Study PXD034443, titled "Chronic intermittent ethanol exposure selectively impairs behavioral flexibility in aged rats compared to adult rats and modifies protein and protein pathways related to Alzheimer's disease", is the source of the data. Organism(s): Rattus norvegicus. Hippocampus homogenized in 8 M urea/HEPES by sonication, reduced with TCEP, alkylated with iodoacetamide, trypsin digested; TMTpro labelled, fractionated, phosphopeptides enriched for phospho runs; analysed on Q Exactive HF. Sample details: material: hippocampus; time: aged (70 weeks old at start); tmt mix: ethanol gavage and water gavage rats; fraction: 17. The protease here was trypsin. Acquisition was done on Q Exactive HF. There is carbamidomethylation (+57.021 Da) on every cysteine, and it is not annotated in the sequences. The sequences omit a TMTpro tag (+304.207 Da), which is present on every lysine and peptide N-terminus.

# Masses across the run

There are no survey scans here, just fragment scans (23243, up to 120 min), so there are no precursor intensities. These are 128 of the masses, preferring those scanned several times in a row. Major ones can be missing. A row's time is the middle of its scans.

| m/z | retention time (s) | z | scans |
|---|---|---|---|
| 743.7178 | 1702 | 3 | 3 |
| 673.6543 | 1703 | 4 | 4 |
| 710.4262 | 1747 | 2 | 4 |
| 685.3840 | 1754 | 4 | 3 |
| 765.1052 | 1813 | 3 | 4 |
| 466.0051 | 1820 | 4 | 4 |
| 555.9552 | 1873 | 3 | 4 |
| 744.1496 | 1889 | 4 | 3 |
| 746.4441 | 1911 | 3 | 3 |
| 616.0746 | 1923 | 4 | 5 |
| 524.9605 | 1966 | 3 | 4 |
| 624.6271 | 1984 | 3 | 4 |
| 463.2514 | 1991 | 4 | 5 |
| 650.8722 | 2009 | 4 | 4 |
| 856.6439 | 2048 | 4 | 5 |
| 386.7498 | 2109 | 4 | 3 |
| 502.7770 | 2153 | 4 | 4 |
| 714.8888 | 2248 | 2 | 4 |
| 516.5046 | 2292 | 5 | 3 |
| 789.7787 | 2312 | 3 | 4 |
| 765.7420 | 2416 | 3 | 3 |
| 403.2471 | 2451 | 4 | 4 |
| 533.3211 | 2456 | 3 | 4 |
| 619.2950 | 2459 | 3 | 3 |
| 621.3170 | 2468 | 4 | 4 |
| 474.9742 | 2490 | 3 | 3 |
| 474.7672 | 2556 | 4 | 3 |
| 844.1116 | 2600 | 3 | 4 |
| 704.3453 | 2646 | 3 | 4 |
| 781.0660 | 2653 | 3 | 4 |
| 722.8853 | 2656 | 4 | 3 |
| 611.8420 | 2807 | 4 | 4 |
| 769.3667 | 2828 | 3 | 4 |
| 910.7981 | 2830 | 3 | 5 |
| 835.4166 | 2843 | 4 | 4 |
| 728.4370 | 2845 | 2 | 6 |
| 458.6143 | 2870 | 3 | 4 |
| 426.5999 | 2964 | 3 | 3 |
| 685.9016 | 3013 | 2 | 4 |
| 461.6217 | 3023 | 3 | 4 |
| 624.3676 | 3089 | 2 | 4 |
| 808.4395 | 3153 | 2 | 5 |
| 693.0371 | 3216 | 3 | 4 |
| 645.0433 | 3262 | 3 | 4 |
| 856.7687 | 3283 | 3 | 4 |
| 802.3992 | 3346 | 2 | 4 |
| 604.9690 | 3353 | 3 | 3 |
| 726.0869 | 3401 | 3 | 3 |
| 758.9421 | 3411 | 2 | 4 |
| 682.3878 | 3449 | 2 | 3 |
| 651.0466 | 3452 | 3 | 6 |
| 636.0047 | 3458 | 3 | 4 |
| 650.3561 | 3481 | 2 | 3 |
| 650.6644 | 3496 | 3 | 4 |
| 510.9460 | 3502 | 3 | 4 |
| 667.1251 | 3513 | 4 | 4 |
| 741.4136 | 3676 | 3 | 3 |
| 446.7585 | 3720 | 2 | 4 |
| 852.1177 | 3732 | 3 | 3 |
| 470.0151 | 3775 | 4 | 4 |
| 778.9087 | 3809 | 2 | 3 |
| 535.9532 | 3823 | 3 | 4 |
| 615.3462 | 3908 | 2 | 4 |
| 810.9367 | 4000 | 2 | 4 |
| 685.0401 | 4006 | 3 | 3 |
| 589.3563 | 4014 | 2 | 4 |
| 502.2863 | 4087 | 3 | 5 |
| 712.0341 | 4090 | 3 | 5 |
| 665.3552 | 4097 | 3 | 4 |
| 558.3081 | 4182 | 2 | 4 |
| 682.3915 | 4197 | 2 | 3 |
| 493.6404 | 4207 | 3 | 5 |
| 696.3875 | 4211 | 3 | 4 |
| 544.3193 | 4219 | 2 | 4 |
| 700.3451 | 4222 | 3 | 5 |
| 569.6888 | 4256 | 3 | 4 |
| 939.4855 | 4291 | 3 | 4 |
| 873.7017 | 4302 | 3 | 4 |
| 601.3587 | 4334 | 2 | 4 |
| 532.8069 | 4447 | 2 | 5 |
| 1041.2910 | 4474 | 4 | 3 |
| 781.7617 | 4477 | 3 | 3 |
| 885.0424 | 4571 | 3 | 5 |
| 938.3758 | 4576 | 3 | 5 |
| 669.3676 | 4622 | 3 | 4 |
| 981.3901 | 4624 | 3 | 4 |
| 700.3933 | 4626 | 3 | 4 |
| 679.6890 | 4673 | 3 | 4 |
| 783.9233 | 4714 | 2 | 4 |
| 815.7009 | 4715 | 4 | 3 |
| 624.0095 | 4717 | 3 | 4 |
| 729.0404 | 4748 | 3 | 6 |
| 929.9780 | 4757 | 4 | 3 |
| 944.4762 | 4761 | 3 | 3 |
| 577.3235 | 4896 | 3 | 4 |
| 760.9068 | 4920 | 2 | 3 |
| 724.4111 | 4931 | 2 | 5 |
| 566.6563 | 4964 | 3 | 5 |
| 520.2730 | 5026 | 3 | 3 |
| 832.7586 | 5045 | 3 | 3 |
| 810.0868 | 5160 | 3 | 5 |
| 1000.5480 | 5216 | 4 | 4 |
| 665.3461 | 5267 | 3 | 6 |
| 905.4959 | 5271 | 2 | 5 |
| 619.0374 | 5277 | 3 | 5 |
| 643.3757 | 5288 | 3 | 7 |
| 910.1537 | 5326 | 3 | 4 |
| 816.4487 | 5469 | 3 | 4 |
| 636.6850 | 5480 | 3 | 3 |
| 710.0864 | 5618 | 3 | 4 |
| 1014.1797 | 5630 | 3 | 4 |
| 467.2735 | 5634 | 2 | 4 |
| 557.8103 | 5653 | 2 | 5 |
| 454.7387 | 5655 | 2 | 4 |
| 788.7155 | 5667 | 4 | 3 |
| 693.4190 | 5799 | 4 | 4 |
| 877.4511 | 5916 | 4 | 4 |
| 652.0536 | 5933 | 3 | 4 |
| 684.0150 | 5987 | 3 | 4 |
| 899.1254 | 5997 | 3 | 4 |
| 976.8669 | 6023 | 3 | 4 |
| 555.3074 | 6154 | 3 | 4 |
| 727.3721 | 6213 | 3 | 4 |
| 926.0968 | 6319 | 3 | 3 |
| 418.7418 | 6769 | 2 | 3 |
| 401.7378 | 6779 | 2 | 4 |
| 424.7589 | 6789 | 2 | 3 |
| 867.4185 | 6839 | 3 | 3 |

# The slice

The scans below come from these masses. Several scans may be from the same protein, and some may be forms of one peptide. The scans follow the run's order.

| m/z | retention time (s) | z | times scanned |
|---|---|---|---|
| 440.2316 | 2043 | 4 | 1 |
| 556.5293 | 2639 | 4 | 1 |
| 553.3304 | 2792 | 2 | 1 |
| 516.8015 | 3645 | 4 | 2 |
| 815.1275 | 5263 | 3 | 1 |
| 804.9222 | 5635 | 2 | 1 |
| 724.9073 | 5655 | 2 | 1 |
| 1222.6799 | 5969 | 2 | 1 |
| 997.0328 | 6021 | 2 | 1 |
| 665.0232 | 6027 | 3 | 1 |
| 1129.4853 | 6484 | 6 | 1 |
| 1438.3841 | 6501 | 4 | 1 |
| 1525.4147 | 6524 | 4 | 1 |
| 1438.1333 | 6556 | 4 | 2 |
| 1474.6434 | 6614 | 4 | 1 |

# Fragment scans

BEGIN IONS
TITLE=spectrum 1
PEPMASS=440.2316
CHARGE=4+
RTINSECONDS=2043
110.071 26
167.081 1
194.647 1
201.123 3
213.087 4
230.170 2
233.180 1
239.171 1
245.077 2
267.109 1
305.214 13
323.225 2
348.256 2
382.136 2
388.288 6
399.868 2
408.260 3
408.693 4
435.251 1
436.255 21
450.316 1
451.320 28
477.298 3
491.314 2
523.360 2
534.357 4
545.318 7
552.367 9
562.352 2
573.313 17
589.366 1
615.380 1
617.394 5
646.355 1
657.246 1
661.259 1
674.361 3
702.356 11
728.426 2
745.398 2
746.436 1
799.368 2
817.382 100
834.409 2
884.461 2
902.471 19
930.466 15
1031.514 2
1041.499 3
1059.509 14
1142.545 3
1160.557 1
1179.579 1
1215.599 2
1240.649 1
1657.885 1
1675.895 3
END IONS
Assignment: MHEDIEM[Oxidation]TK [firm]
Fragment annotation: imm. H (110.07); int ED (245.08); int HE (267.11); tag ion (305.21); int HED (382.14); a1 (408.26); b1 (436.26); y1 (451.32); y2-H2O (534.36); a2 (545.32); y2 (552.37); b2 (573.31); a3 (674.36); b3 (702.36); b4-H2O (799.37); b4 (817.38); a5 (902.47); b5 (930.47); a6 (1031.51); b6-H2O (1041.50); b6 (1059.51); b7-CH4SO (1142.55)

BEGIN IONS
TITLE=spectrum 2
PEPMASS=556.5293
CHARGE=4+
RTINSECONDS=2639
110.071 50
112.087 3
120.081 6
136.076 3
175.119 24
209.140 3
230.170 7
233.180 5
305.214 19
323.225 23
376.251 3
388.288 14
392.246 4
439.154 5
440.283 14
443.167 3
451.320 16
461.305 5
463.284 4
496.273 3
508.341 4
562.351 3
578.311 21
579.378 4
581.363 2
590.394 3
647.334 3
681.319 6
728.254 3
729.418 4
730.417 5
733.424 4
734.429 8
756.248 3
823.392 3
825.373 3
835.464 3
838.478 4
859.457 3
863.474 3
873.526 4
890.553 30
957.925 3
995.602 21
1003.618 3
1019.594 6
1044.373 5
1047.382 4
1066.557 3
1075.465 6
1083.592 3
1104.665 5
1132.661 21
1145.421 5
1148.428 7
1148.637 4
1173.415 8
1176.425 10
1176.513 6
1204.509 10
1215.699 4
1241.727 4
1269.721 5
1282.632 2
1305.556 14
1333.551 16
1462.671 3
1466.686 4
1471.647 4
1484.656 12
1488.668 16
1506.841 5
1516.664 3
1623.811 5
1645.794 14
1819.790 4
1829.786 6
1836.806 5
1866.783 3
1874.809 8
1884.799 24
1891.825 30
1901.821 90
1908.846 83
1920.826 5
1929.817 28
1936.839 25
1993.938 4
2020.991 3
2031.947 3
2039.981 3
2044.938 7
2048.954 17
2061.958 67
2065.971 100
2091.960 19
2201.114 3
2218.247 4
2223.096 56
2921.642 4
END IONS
Assignment: SADCSVEEEPWKR plus a sodium ion in place of a proton (+21.982 Da), site not determined [tentative]
Fragment annotation: imm. R-NH3 (112.09); y1 (175.12); tag ion (305.21); b1 (392.25); b2 (463.28); b3 (578.31); y2-NH3 (590.39); b5 (825.37); y4-NH3 (873.53); y4 (890.55); y5 (1019.59); b7 (1075.47); y6 (1148.64); a8 (1176.51); b8 (1204.51); y7-NH3 (1282.63); a9 (1305.56); b9 (1333.55); y10 (1645.79); b12-NH3 (2031.95); p (2223.10)

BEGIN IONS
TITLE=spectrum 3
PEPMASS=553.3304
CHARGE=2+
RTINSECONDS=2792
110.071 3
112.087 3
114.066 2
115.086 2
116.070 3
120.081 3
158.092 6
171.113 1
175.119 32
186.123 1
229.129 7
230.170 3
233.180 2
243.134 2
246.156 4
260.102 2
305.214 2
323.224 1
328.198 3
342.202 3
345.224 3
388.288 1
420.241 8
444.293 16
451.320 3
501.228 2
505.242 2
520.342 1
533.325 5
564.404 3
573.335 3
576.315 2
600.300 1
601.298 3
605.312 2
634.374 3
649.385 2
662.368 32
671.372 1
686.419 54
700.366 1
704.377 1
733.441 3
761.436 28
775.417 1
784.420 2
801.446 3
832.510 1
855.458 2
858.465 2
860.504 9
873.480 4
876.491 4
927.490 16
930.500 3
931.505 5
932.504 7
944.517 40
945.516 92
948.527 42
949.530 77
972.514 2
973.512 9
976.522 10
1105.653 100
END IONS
Assignment: DLEVVAR [firm]
Fragment annotation: imm. R-NH3 (112.09); y1-NH3 (158.09); y1 (175.12); y2-NH3 (229.13); y2 (246.16); tag ion (305.21); y3-NH3 (328.20); int LEV (342.20); y3 (345.22); b1 (420.24); y4 (444.29); b2 (533.33); y5 (573.34); a3 (634.37); b3 (662.37); y6 (686.42); a4 (733.44); b4 (761.44); a5 (832.51); b5 (860.50); p (1105.65)

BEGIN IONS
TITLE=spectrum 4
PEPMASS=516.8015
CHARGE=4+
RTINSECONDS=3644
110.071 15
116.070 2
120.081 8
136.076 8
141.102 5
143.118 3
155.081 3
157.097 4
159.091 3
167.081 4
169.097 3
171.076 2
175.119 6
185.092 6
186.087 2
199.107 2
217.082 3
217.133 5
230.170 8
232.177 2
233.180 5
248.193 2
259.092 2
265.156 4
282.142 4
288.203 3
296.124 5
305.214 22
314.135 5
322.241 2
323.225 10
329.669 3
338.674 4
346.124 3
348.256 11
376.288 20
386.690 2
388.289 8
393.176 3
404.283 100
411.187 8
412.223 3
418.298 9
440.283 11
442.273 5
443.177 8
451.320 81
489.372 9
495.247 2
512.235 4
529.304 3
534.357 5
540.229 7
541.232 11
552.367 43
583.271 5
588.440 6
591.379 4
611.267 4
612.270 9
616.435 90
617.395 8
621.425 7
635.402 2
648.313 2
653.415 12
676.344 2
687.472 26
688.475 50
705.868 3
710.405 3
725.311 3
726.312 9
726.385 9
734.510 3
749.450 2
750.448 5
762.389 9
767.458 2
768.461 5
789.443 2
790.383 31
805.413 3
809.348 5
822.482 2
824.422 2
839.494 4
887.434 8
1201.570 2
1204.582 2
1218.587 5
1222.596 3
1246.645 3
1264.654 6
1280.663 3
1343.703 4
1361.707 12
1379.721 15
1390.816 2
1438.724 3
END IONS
Assignment: VLVAPPSEEANTTK [firm]
Fragment annotation: int AP-CO (141.10); int PS-CO (157.10); int PS-H2O (167.08); int AP (169.10); int PS (185.09); int AN (186.09); int SE (217.08); int EE (259.09); int PSE-H2O (296.12); tag ion (305.21); int PSE (314.14); int SEE (346.12); a1 (376.29); b1 (404.28); int PPSE (411.19); int PSEE (443.18); y1 (451.32); a2 (489.37); y2-H2O (534.36); int PPSEE (540.23); y2 (552.37); a3 (588.44); int PPSEEA (611.27); b3 (616.44); y3-H2O (635.40); y3 (653.42); b4 (687.47); y4-H2O (749.45); y4 (767.46); y9 (1280.66)

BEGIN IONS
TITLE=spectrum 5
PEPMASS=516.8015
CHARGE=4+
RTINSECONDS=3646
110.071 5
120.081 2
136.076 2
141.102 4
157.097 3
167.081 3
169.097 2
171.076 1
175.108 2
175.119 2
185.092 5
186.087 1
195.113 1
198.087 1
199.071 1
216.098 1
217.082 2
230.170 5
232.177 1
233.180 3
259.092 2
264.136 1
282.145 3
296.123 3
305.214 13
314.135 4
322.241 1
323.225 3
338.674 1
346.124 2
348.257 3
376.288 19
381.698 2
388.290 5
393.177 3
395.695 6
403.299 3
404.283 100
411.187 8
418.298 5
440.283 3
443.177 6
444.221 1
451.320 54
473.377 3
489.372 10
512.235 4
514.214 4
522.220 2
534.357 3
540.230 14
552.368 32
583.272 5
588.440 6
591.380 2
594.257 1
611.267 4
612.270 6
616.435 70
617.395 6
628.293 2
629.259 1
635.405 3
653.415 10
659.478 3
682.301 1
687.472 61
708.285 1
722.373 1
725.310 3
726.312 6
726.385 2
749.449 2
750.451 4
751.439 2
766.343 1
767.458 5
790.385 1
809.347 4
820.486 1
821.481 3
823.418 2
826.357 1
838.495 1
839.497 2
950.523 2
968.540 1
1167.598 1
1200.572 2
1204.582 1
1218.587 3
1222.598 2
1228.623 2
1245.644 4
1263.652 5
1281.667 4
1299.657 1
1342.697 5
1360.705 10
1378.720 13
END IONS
The same precursor as scan 4 and at about the same time. The peaks in common include that scan's b1, b3, b4, y1, y2, y3 and y4.
Assignment: VLVAPPSEEANTTK [firm]
Fragment annotation: int AP-CO (141.10); int PS-CO (157.10); int PS-H2O (167.08); int AP (169.10); int PS (185.09); int AN (186.09); int PP (195.11); int NT-H2O (198.09); int SE-H2O (199.07); int NT (216.10); int SE (217.08); int EE (259.09); int PPS-H2O (264.14); int PPS (282.15); int PSE-H2O (296.12); tag ion (305.21); int PSE (314.14); int SEE (346.12); a1 (376.29); b1 (404.28); int PPSE (411.19); int PSEE (443.18); y1 (451.32); a2 (489.37); int PSEEA (514.21); y2-H2O (534.36); int PPSEE (540.23); y2 (552.37); a3 (588.44); int PPSEEA (611.27); b3 (616.44); y3-H2O (635.41); y3 (653.42); a4 (659.48); b4 (687.47); y4-H2O (749.45); y4 (767.46); y5-H2O (820.49); y5 (838.50)

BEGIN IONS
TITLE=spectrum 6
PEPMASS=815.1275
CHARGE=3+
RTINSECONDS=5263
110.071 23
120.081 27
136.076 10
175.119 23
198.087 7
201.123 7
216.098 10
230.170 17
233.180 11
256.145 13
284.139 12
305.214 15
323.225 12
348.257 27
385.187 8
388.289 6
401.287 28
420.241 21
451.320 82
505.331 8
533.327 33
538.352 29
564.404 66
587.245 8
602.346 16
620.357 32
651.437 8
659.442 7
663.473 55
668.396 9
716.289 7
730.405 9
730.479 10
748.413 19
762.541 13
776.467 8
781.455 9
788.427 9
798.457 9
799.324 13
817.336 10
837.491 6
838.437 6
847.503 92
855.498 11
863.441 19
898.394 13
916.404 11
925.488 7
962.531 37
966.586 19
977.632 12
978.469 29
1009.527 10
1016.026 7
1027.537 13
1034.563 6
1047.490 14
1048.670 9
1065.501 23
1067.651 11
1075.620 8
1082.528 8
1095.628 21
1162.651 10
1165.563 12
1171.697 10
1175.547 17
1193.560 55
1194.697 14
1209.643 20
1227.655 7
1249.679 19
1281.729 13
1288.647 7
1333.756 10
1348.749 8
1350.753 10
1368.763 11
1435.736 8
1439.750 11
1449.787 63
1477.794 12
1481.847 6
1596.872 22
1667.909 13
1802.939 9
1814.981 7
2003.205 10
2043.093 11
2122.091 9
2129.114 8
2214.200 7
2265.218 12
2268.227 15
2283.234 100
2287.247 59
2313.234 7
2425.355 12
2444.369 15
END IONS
Assignment: KNDEVSSLDAFLDLIR [firm]
Fragment annotation: imm. F (120.08); y1 (175.12); tag ion (305.21); y3 (401.29); y6 (776.47); y7 (847.50); y8 (962.53); b3 (966.59); y9 (1075.62); b4 (1095.63); y10 (1162.65); b5 (1194.70); y11 (1249.68); b6 (1281.73); y12 (1348.75); b7-H2O (1350.75); b7 (1368.76); y13 (1477.79); b8 (1481.85); b9 (1596.87); b10 (1667.91); b11 (1814.98); b13 (2043.09)

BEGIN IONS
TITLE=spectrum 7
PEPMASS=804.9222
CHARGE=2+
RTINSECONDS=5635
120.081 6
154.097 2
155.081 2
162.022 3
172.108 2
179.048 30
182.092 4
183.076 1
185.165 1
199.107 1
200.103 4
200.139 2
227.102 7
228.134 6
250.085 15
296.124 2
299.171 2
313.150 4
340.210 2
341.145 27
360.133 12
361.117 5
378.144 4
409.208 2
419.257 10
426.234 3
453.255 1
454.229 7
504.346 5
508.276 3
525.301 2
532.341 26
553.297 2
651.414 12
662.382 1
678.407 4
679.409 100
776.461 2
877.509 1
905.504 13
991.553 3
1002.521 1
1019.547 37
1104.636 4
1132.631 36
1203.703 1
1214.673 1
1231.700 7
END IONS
Assignment: NLFPENLVQAC [firm]
Fragment annotation: imm. F (120.08); int QA-CO (172.11); y1 (179.05); int PE-CO (199.11); int QA (200.10); int NL-CO (200.14); int PE (227.10); int NL (228.13); y2 (250.09); int VQA (299.17); int PEN (341.15); y3-H2O (360.13); y3-NH3 (361.12); y3 (378.14); b1 (419.26); int PENL (454.23); a2 (504.35); b2 (532.34); int PENLV (553.30); a3 (651.41); b3-NH3 (662.38); b3 (679.41); b4 (776.46); a5 (877.51); b5 (905.50); a6 (991.55); b6-NH3 (1002.52); b6 (1019.55); a7 (1104.64); b7 (1132.63); a8 (1203.70); b8-NH3 (1214.67); b8 (1231.70)

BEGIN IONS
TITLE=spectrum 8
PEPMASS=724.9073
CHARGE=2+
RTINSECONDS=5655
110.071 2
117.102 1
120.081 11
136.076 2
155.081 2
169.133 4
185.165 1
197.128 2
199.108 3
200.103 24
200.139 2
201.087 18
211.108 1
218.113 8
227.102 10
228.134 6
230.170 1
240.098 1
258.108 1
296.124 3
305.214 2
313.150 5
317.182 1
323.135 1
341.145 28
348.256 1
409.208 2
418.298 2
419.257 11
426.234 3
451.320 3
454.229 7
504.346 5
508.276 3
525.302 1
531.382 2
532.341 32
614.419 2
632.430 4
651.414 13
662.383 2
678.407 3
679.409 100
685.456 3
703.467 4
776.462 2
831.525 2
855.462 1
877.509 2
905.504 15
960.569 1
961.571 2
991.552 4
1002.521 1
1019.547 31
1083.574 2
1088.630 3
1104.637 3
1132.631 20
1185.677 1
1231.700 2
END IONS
Against scan 7, the neutral mass is about 160.03 Da lighter. Shared peaks include scan 7's b1, b2, b3, b4, b5, b6, b7 and b8. Moved by the same mass: that scan's y3 to 218.11 (y2 here).
Assignment: NLFPENLVQA [firm]
Fragment annotation: imm. F (120.08); int PE-CO (199.11); y2-H2O (200.10); int NL-CO (200.14); y2-NH3 (201.09); y2 (218.11); int PE (227.10); int NL (228.13); tag ion (305.21); y3 (317.18); int PEN-H2O (323.14); int PEN (341.15); b1 (419.26); int PENL (454.23); a2 (504.35); b2 (532.34); a3 (651.41); b3-NH3 (662.38); b3 (679.41); b4 (776.46); a5 (877.51); b5 (905.50); a6 (991.55); b6-NH3 (1002.52); b6 (1019.55); a7 (1104.64); b7 (1132.63); b8 (1231.70)

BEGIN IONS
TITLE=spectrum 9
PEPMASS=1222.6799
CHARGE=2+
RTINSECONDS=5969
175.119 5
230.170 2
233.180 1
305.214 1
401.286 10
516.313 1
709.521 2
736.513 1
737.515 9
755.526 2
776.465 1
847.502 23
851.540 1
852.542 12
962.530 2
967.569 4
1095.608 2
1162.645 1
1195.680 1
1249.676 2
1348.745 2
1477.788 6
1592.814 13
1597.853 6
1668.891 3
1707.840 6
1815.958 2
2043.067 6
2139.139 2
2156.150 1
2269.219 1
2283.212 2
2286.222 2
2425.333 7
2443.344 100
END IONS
Relative to scan 6, the neutral mass is about 0.98 Da heavier. Shared peaks include scan 6's y3, y6, y7, y8, y10, y11, y12 and y13. Moved by the same mass: that scan's b3 to 967.57, b5 to 1195.68, b9 to 1597.85, b10 to 1668.89, b11 to 1815.96.
Assignment: KN[Deamidated]DEVSSLDAFLDLIR [firm]
Fragment annotation: y1 (175.12); tag ion (305.21); y3 (401.29); y4 (516.31); a1 (709.52); b1 (737.52); y6 (776.47); y7 (847.50); b2 (852.54); y8 (962.53); b3 (967.57); y10 (1162.65); b5 (1195.68); y11 (1249.68); y12 (1348.75); y13 (1477.79); y14 (1592.81); b9 (1597.85); b10 (1668.89); y15 (1707.84); b11 (1815.96); b14-H2O (2139.14)

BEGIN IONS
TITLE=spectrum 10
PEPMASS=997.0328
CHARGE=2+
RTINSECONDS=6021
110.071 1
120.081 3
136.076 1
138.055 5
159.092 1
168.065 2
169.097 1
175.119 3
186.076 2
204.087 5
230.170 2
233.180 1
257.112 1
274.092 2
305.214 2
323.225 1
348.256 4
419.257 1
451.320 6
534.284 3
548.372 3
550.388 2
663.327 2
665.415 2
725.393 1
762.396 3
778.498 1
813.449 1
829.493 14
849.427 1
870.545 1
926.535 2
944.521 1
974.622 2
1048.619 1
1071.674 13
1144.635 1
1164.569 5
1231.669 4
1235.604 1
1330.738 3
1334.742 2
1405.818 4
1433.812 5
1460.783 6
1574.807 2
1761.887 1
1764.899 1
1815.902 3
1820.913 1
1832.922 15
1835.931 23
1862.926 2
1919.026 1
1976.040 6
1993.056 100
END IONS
Assignment: NDEVSSLDAFLD[Dehydrated]LIR [fair]
Fragment annotation: imm. F (120.08); y1 (175.12); tag ion (305.21); b1 (419.26); b2 (534.28); b3 (663.33); b4 (762.40); y7 (829.49); b5 (849.43); y8 (944.52); y10 (1144.64); b8 (1164.57); y11 (1231.67); b9 (1235.60); y12 (1330.74); y14 (1574.81); p (1993.06)

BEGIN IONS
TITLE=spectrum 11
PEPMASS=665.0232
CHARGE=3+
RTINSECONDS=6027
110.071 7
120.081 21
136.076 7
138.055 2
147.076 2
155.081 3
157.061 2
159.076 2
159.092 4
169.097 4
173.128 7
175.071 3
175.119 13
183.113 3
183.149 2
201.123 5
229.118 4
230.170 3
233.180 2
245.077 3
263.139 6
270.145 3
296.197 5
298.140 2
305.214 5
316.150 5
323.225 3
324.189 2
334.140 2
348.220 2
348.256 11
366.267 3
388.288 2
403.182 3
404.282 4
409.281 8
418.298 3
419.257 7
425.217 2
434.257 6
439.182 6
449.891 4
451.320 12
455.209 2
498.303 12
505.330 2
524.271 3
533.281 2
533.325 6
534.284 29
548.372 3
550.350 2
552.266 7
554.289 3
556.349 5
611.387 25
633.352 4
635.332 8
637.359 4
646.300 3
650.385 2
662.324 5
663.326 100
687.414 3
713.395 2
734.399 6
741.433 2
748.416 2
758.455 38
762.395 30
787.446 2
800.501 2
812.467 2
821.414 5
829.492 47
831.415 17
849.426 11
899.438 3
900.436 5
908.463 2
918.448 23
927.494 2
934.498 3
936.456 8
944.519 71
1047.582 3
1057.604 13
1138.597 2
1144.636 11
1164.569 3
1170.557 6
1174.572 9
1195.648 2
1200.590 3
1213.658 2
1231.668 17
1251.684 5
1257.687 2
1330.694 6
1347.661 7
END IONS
Assignment: NDEVSSLDAFLD[Dehydrated]LIR [good]
Fragment annotation: imm. F (120.08); int SS-CO (147.08); int SS-H2O (157.06); int SL-CO (173.13); int SS (175.07); y1 (175.12); int SL-H2O (183.11); int SL (201.12); int EV (229.12); int DE (245.08); int EVS-H2O (298.14); tag ion (305.21); int EVS (316.15); int LD[Dehydrated]L (324.19); int DAF (334.14); int EVSS (403.18); b1 (419.26); y4 (498.30); b2 (534.28); y5 (611.39); a3 (635.33); b3-NH3 (646.30); b3 (663.33); a4 (734.40); y6-NH3 (741.43); y6 (758.46); b4 (762.40); y7-NH3 (812.47); y7 (829.49); b5-H2O (831.42); b5 (849.43); a6 (908.46); b6-H2O (918.45); y8-NH3 (927.49); b6 (936.46); y8 (944.52); y9 (1057.60); y10 (1144.64); b8 (1164.57); y11-H2O (1213.66); y11 (1231.67)

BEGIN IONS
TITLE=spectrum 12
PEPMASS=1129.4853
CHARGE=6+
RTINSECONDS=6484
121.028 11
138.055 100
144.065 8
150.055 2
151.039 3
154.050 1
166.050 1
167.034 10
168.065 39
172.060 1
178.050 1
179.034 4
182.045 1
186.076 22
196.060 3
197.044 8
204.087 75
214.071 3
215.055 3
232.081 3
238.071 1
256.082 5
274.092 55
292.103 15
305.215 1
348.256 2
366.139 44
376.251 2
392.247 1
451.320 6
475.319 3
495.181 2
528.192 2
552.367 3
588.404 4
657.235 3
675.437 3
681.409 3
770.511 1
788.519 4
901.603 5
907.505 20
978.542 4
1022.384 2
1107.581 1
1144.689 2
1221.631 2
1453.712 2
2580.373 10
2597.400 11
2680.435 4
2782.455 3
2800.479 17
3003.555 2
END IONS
Assignment: AVISLLNETMNEAPEETK with an N-glycan of about 4174 Da, composition not settled [good]
Fragment annotation: ox HexNAc fragment (138.06); ox HexNAc fragment (144.07); ox HexNAc-2H2O (168.07); ox HexNAc-H2O (186.08); ox HexNAc (204.09); ox NeuAc-H2O (274.09); ox NeuAc (292.10); tag ion (305.22); a1 (348.26); ox HexHexNAc (366.14); b1 (376.25); y1 (451.32); b2 (475.32); ox Hex2HexNAc (528.19); y2 (552.37); b3 (588.40); ox HexHexNAcNeuAc (657.24); b4 (675.44); y3 (681.41); b5-H2O (770.51); b5 (788.52); b6 (901.60); y5 (907.51); y6 (978.54); y7 (1107.58); b8 (1144.69); y8 (1221.63); y10 (1453.71); Y0 (2597.40); Y1 (2800.48); Y2 (3003.56)

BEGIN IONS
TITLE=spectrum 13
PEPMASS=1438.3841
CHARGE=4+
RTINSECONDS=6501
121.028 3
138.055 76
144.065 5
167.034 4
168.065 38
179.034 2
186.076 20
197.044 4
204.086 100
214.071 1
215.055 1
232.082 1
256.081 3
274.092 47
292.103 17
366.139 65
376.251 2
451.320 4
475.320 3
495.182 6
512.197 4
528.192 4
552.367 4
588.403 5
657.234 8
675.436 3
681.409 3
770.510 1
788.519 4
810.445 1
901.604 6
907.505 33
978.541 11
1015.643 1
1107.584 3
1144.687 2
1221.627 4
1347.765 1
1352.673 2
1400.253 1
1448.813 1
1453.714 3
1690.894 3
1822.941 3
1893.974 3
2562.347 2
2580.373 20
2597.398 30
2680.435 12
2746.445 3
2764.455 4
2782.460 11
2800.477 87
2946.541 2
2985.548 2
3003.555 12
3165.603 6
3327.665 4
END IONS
Assignment: AVISLLNETMNEAPEETK plus an N-glycan near 3153 Da; its composition is open [good]
Fragment annotation: ox HexNAc fragment (138.06); ox HexNAc fragment (144.07); ox HexNAc-2H2O (168.07); ox HexNAc-H2O (186.08); ox HexNAc (204.09); ox NeuAc-H2O (274.09); ox NeuAc (292.10); ox HexHexNAc (366.14); b1 (376.25); y1 (451.32); b2 (475.32); ox HexHexNAcFuc (512.20); ox Hex2HexNAc (528.19); y2 (552.37); b3 (588.40); ox HexHexNAcNeuAc (657.23); b4 (675.44); y3 (681.41); b5-H2O (770.51); b5 (788.52); y4 (810.45); b6 (901.60); y5 (907.51); y6 (978.54); b7 (1015.64); y7 (1107.58); b8 (1144.69); y8 (1221.63); y9 (1352.67); y10 (1453.71); b13 (1690.89); Y0 (2597.40); Y1 (2800.48); Y1+Fuc (2946.54); Y2 (3003.56); Y3 (3165.60); Y4 (3327.67)

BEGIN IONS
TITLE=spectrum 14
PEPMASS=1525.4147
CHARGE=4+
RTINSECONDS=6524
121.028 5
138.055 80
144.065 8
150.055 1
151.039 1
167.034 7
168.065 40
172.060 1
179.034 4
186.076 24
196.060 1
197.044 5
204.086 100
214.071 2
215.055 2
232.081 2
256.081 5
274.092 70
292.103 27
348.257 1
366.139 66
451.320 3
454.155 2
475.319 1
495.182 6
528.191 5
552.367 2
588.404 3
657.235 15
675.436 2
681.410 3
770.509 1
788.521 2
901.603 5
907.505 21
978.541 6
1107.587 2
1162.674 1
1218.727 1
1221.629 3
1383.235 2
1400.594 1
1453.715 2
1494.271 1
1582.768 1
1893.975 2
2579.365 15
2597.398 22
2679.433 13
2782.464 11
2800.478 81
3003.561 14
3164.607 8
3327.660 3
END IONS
Assignment: AVISLLNETMNEAPEETK carrying about 3501 Da of N-glycan of unsettled composition [good]
Fragment annotation: ox HexNAc fragment (138.06); ox HexNAc fragment (144.07); ox HexNAc-2H2O (168.07); ox HexNAc-H2O (186.08); ox HexNAc (204.09); ox NeuAc-H2O (274.09); ox NeuAc (292.10); a1 (348.26); ox HexHexNAc (366.14); y1 (451.32); b2 (475.32); ox Hex2HexNAc (528.19); y2 (552.37); b3 (588.40); ox HexHexNAcNeuAc (657.24); b4 (675.44); y3 (681.41); b5-H2O (770.51); b5 (788.52); b6 (901.60); y5 (907.51); y6 (978.54); y7 (1107.59); y8 (1221.63); y10 (1453.72); y11 (1582.77); Y0 (2597.40); Y1 (2800.48); Y2 (3003.56); Y4 (3327.66)

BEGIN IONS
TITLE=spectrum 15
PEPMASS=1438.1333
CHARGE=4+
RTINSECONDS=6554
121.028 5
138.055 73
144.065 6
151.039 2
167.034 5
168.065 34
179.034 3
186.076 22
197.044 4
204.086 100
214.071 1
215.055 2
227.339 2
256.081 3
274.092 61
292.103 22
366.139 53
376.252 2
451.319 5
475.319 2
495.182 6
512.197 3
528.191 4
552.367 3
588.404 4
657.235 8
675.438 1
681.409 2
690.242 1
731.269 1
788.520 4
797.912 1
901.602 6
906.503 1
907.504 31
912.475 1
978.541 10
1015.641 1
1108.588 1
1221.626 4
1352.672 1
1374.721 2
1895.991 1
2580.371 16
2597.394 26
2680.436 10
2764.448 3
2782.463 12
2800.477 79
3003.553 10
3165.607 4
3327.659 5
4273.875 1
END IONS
Assignment: AVISLLNETMNEAPEETK plus an N-glycan near 3152 Da; its composition is open [good]
Fragment annotation: ox HexNAc fragment (138.06); ox HexNAc fragment (144.07); ox HexNAc-2H2O (168.07); ox HexNAc-H2O (186.08); ox HexNAc (204.09); ox NeuAc-H2O (274.09); ox NeuAc (292.10); ox HexHexNAc (366.14); b1 (376.25); y1 (451.32); b2 (475.32); ox Hex2HexNAc (528.19); y2 (552.37); b3 (588.40); ox HexHexNAcNeuAc (657.24); b4 (675.44); y3 (681.41); b5 (788.52); b6 (901.60); y5 (907.50); y6 (978.54); b7 (1015.64); y8 (1221.63); y9 (1352.67); Y0 (2597.39); Y1 (2800.48); Y2 (3003.55); Y3 (3165.61); Y4 (3327.66)

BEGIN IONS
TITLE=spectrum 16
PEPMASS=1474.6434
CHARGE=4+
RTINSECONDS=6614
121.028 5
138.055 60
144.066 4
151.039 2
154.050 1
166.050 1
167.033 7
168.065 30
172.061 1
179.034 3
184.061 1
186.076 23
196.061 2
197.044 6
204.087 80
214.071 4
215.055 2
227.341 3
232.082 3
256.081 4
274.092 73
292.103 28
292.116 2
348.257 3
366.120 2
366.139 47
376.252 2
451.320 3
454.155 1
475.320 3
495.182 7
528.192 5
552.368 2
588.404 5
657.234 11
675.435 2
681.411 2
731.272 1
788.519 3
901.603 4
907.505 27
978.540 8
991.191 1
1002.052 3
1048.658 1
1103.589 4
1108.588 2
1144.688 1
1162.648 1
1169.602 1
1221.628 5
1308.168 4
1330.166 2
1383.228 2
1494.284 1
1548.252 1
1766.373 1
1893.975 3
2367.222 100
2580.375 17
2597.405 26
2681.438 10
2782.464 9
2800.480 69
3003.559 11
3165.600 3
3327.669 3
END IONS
Assignment: AVISLLNETMNEAPEETK carrying about 3298 Da of N-glycan of unsettled composition [good]
Fragment annotation: ox HexNAc fragment (138.06); ox HexNAc fragment (144.07); ox HexNAc-2H2O (168.07); ox HexNAc-H2O (186.08); ox HexNAc (204.09); ox NeuAc-H2O (274.09); ox NeuAc (292.10); a1 (348.26); ox HexHexNAc (366.14); b1 (376.25); y1 (451.32); b2 (475.32); ox Hex2HexNAc (528.19); y2 (552.37); b3 (588.40); ox HexHexNAcNeuAc (657.23); b4 (675.44); y3 (681.41); b5 (788.52); b6 (901.60); y5 (907.51); y6 (978.54); b8 (1144.69); y8 (1221.63); Y0 (2597.41); Y1 (2800.48); Y2 (3003.56); Y3 (3165.60); Y4 (3327.67)

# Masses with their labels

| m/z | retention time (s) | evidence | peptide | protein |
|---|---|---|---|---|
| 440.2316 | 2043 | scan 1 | MHEDIEM[Oxidation]TK | Slc1a2 |
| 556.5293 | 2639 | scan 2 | SADCSVEEEPWKR, carrying a sodium ion in place of a proton (+21.982 Da) at an undetermined site (only a guess) | Slc1a2, if the peptide is right |
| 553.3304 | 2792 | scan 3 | DLEVVAR | Slc1a2 |
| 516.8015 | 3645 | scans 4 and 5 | VLVAPPSEEANTTK | Slc1a2 |
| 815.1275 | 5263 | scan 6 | KNDEVSSLDAFLDLIR | Slc1a2 |
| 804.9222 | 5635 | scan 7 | NLFPENLVQAC | Slc1a2 |
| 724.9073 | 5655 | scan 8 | NLFPENLVQA | Slc1a2 |
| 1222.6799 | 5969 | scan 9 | KN[Deamidated]DEVSSLDAFLDLIR | Slc1a2 |
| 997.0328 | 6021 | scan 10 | NDEVSSLDAFLD[Dehydrated]LIR (uncertain) | Slc1a2, if the peptide is right |
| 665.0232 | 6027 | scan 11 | NDEVSSLDAFLD[Dehydrated]LIR | Slc1a2 |
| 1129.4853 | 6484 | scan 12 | AVISLLNETMNEAPEETK with an N-glycan of about 4174 Da, composition not settled | Slc1a2 |
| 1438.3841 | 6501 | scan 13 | AVISLLNETMNEAPEETK with an N-glycan of about 3153 Da, composition not settled | Slc1a2 |
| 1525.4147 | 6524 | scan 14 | AVISLLNETMNEAPEETK carrying about 3501 Da of N-glycan of unsettled composition | Slc1a2 |
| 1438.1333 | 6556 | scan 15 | AVISLLNETMNEAPEETK carrying about 3152 Da of N-glycan of unsettled composition | Slc1a2 |
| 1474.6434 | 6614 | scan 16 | AVISLLNETMNEAPEETK with an N-glycan of about 3298 Da, composition not settled | Slc1a2 |

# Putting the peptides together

- Scans 1, 3, 4, 5, 6, 7, 8, 9, 11, 12, 13, 14, 15 and 16: 8 peptides of Excitatory amino acid transporter 2 (Slc1a2, P31596). These scans cover residues 158-184, 195-226, 304-310 and 509-517 of its 573 residues. Scans 2 and 10 may belong here too.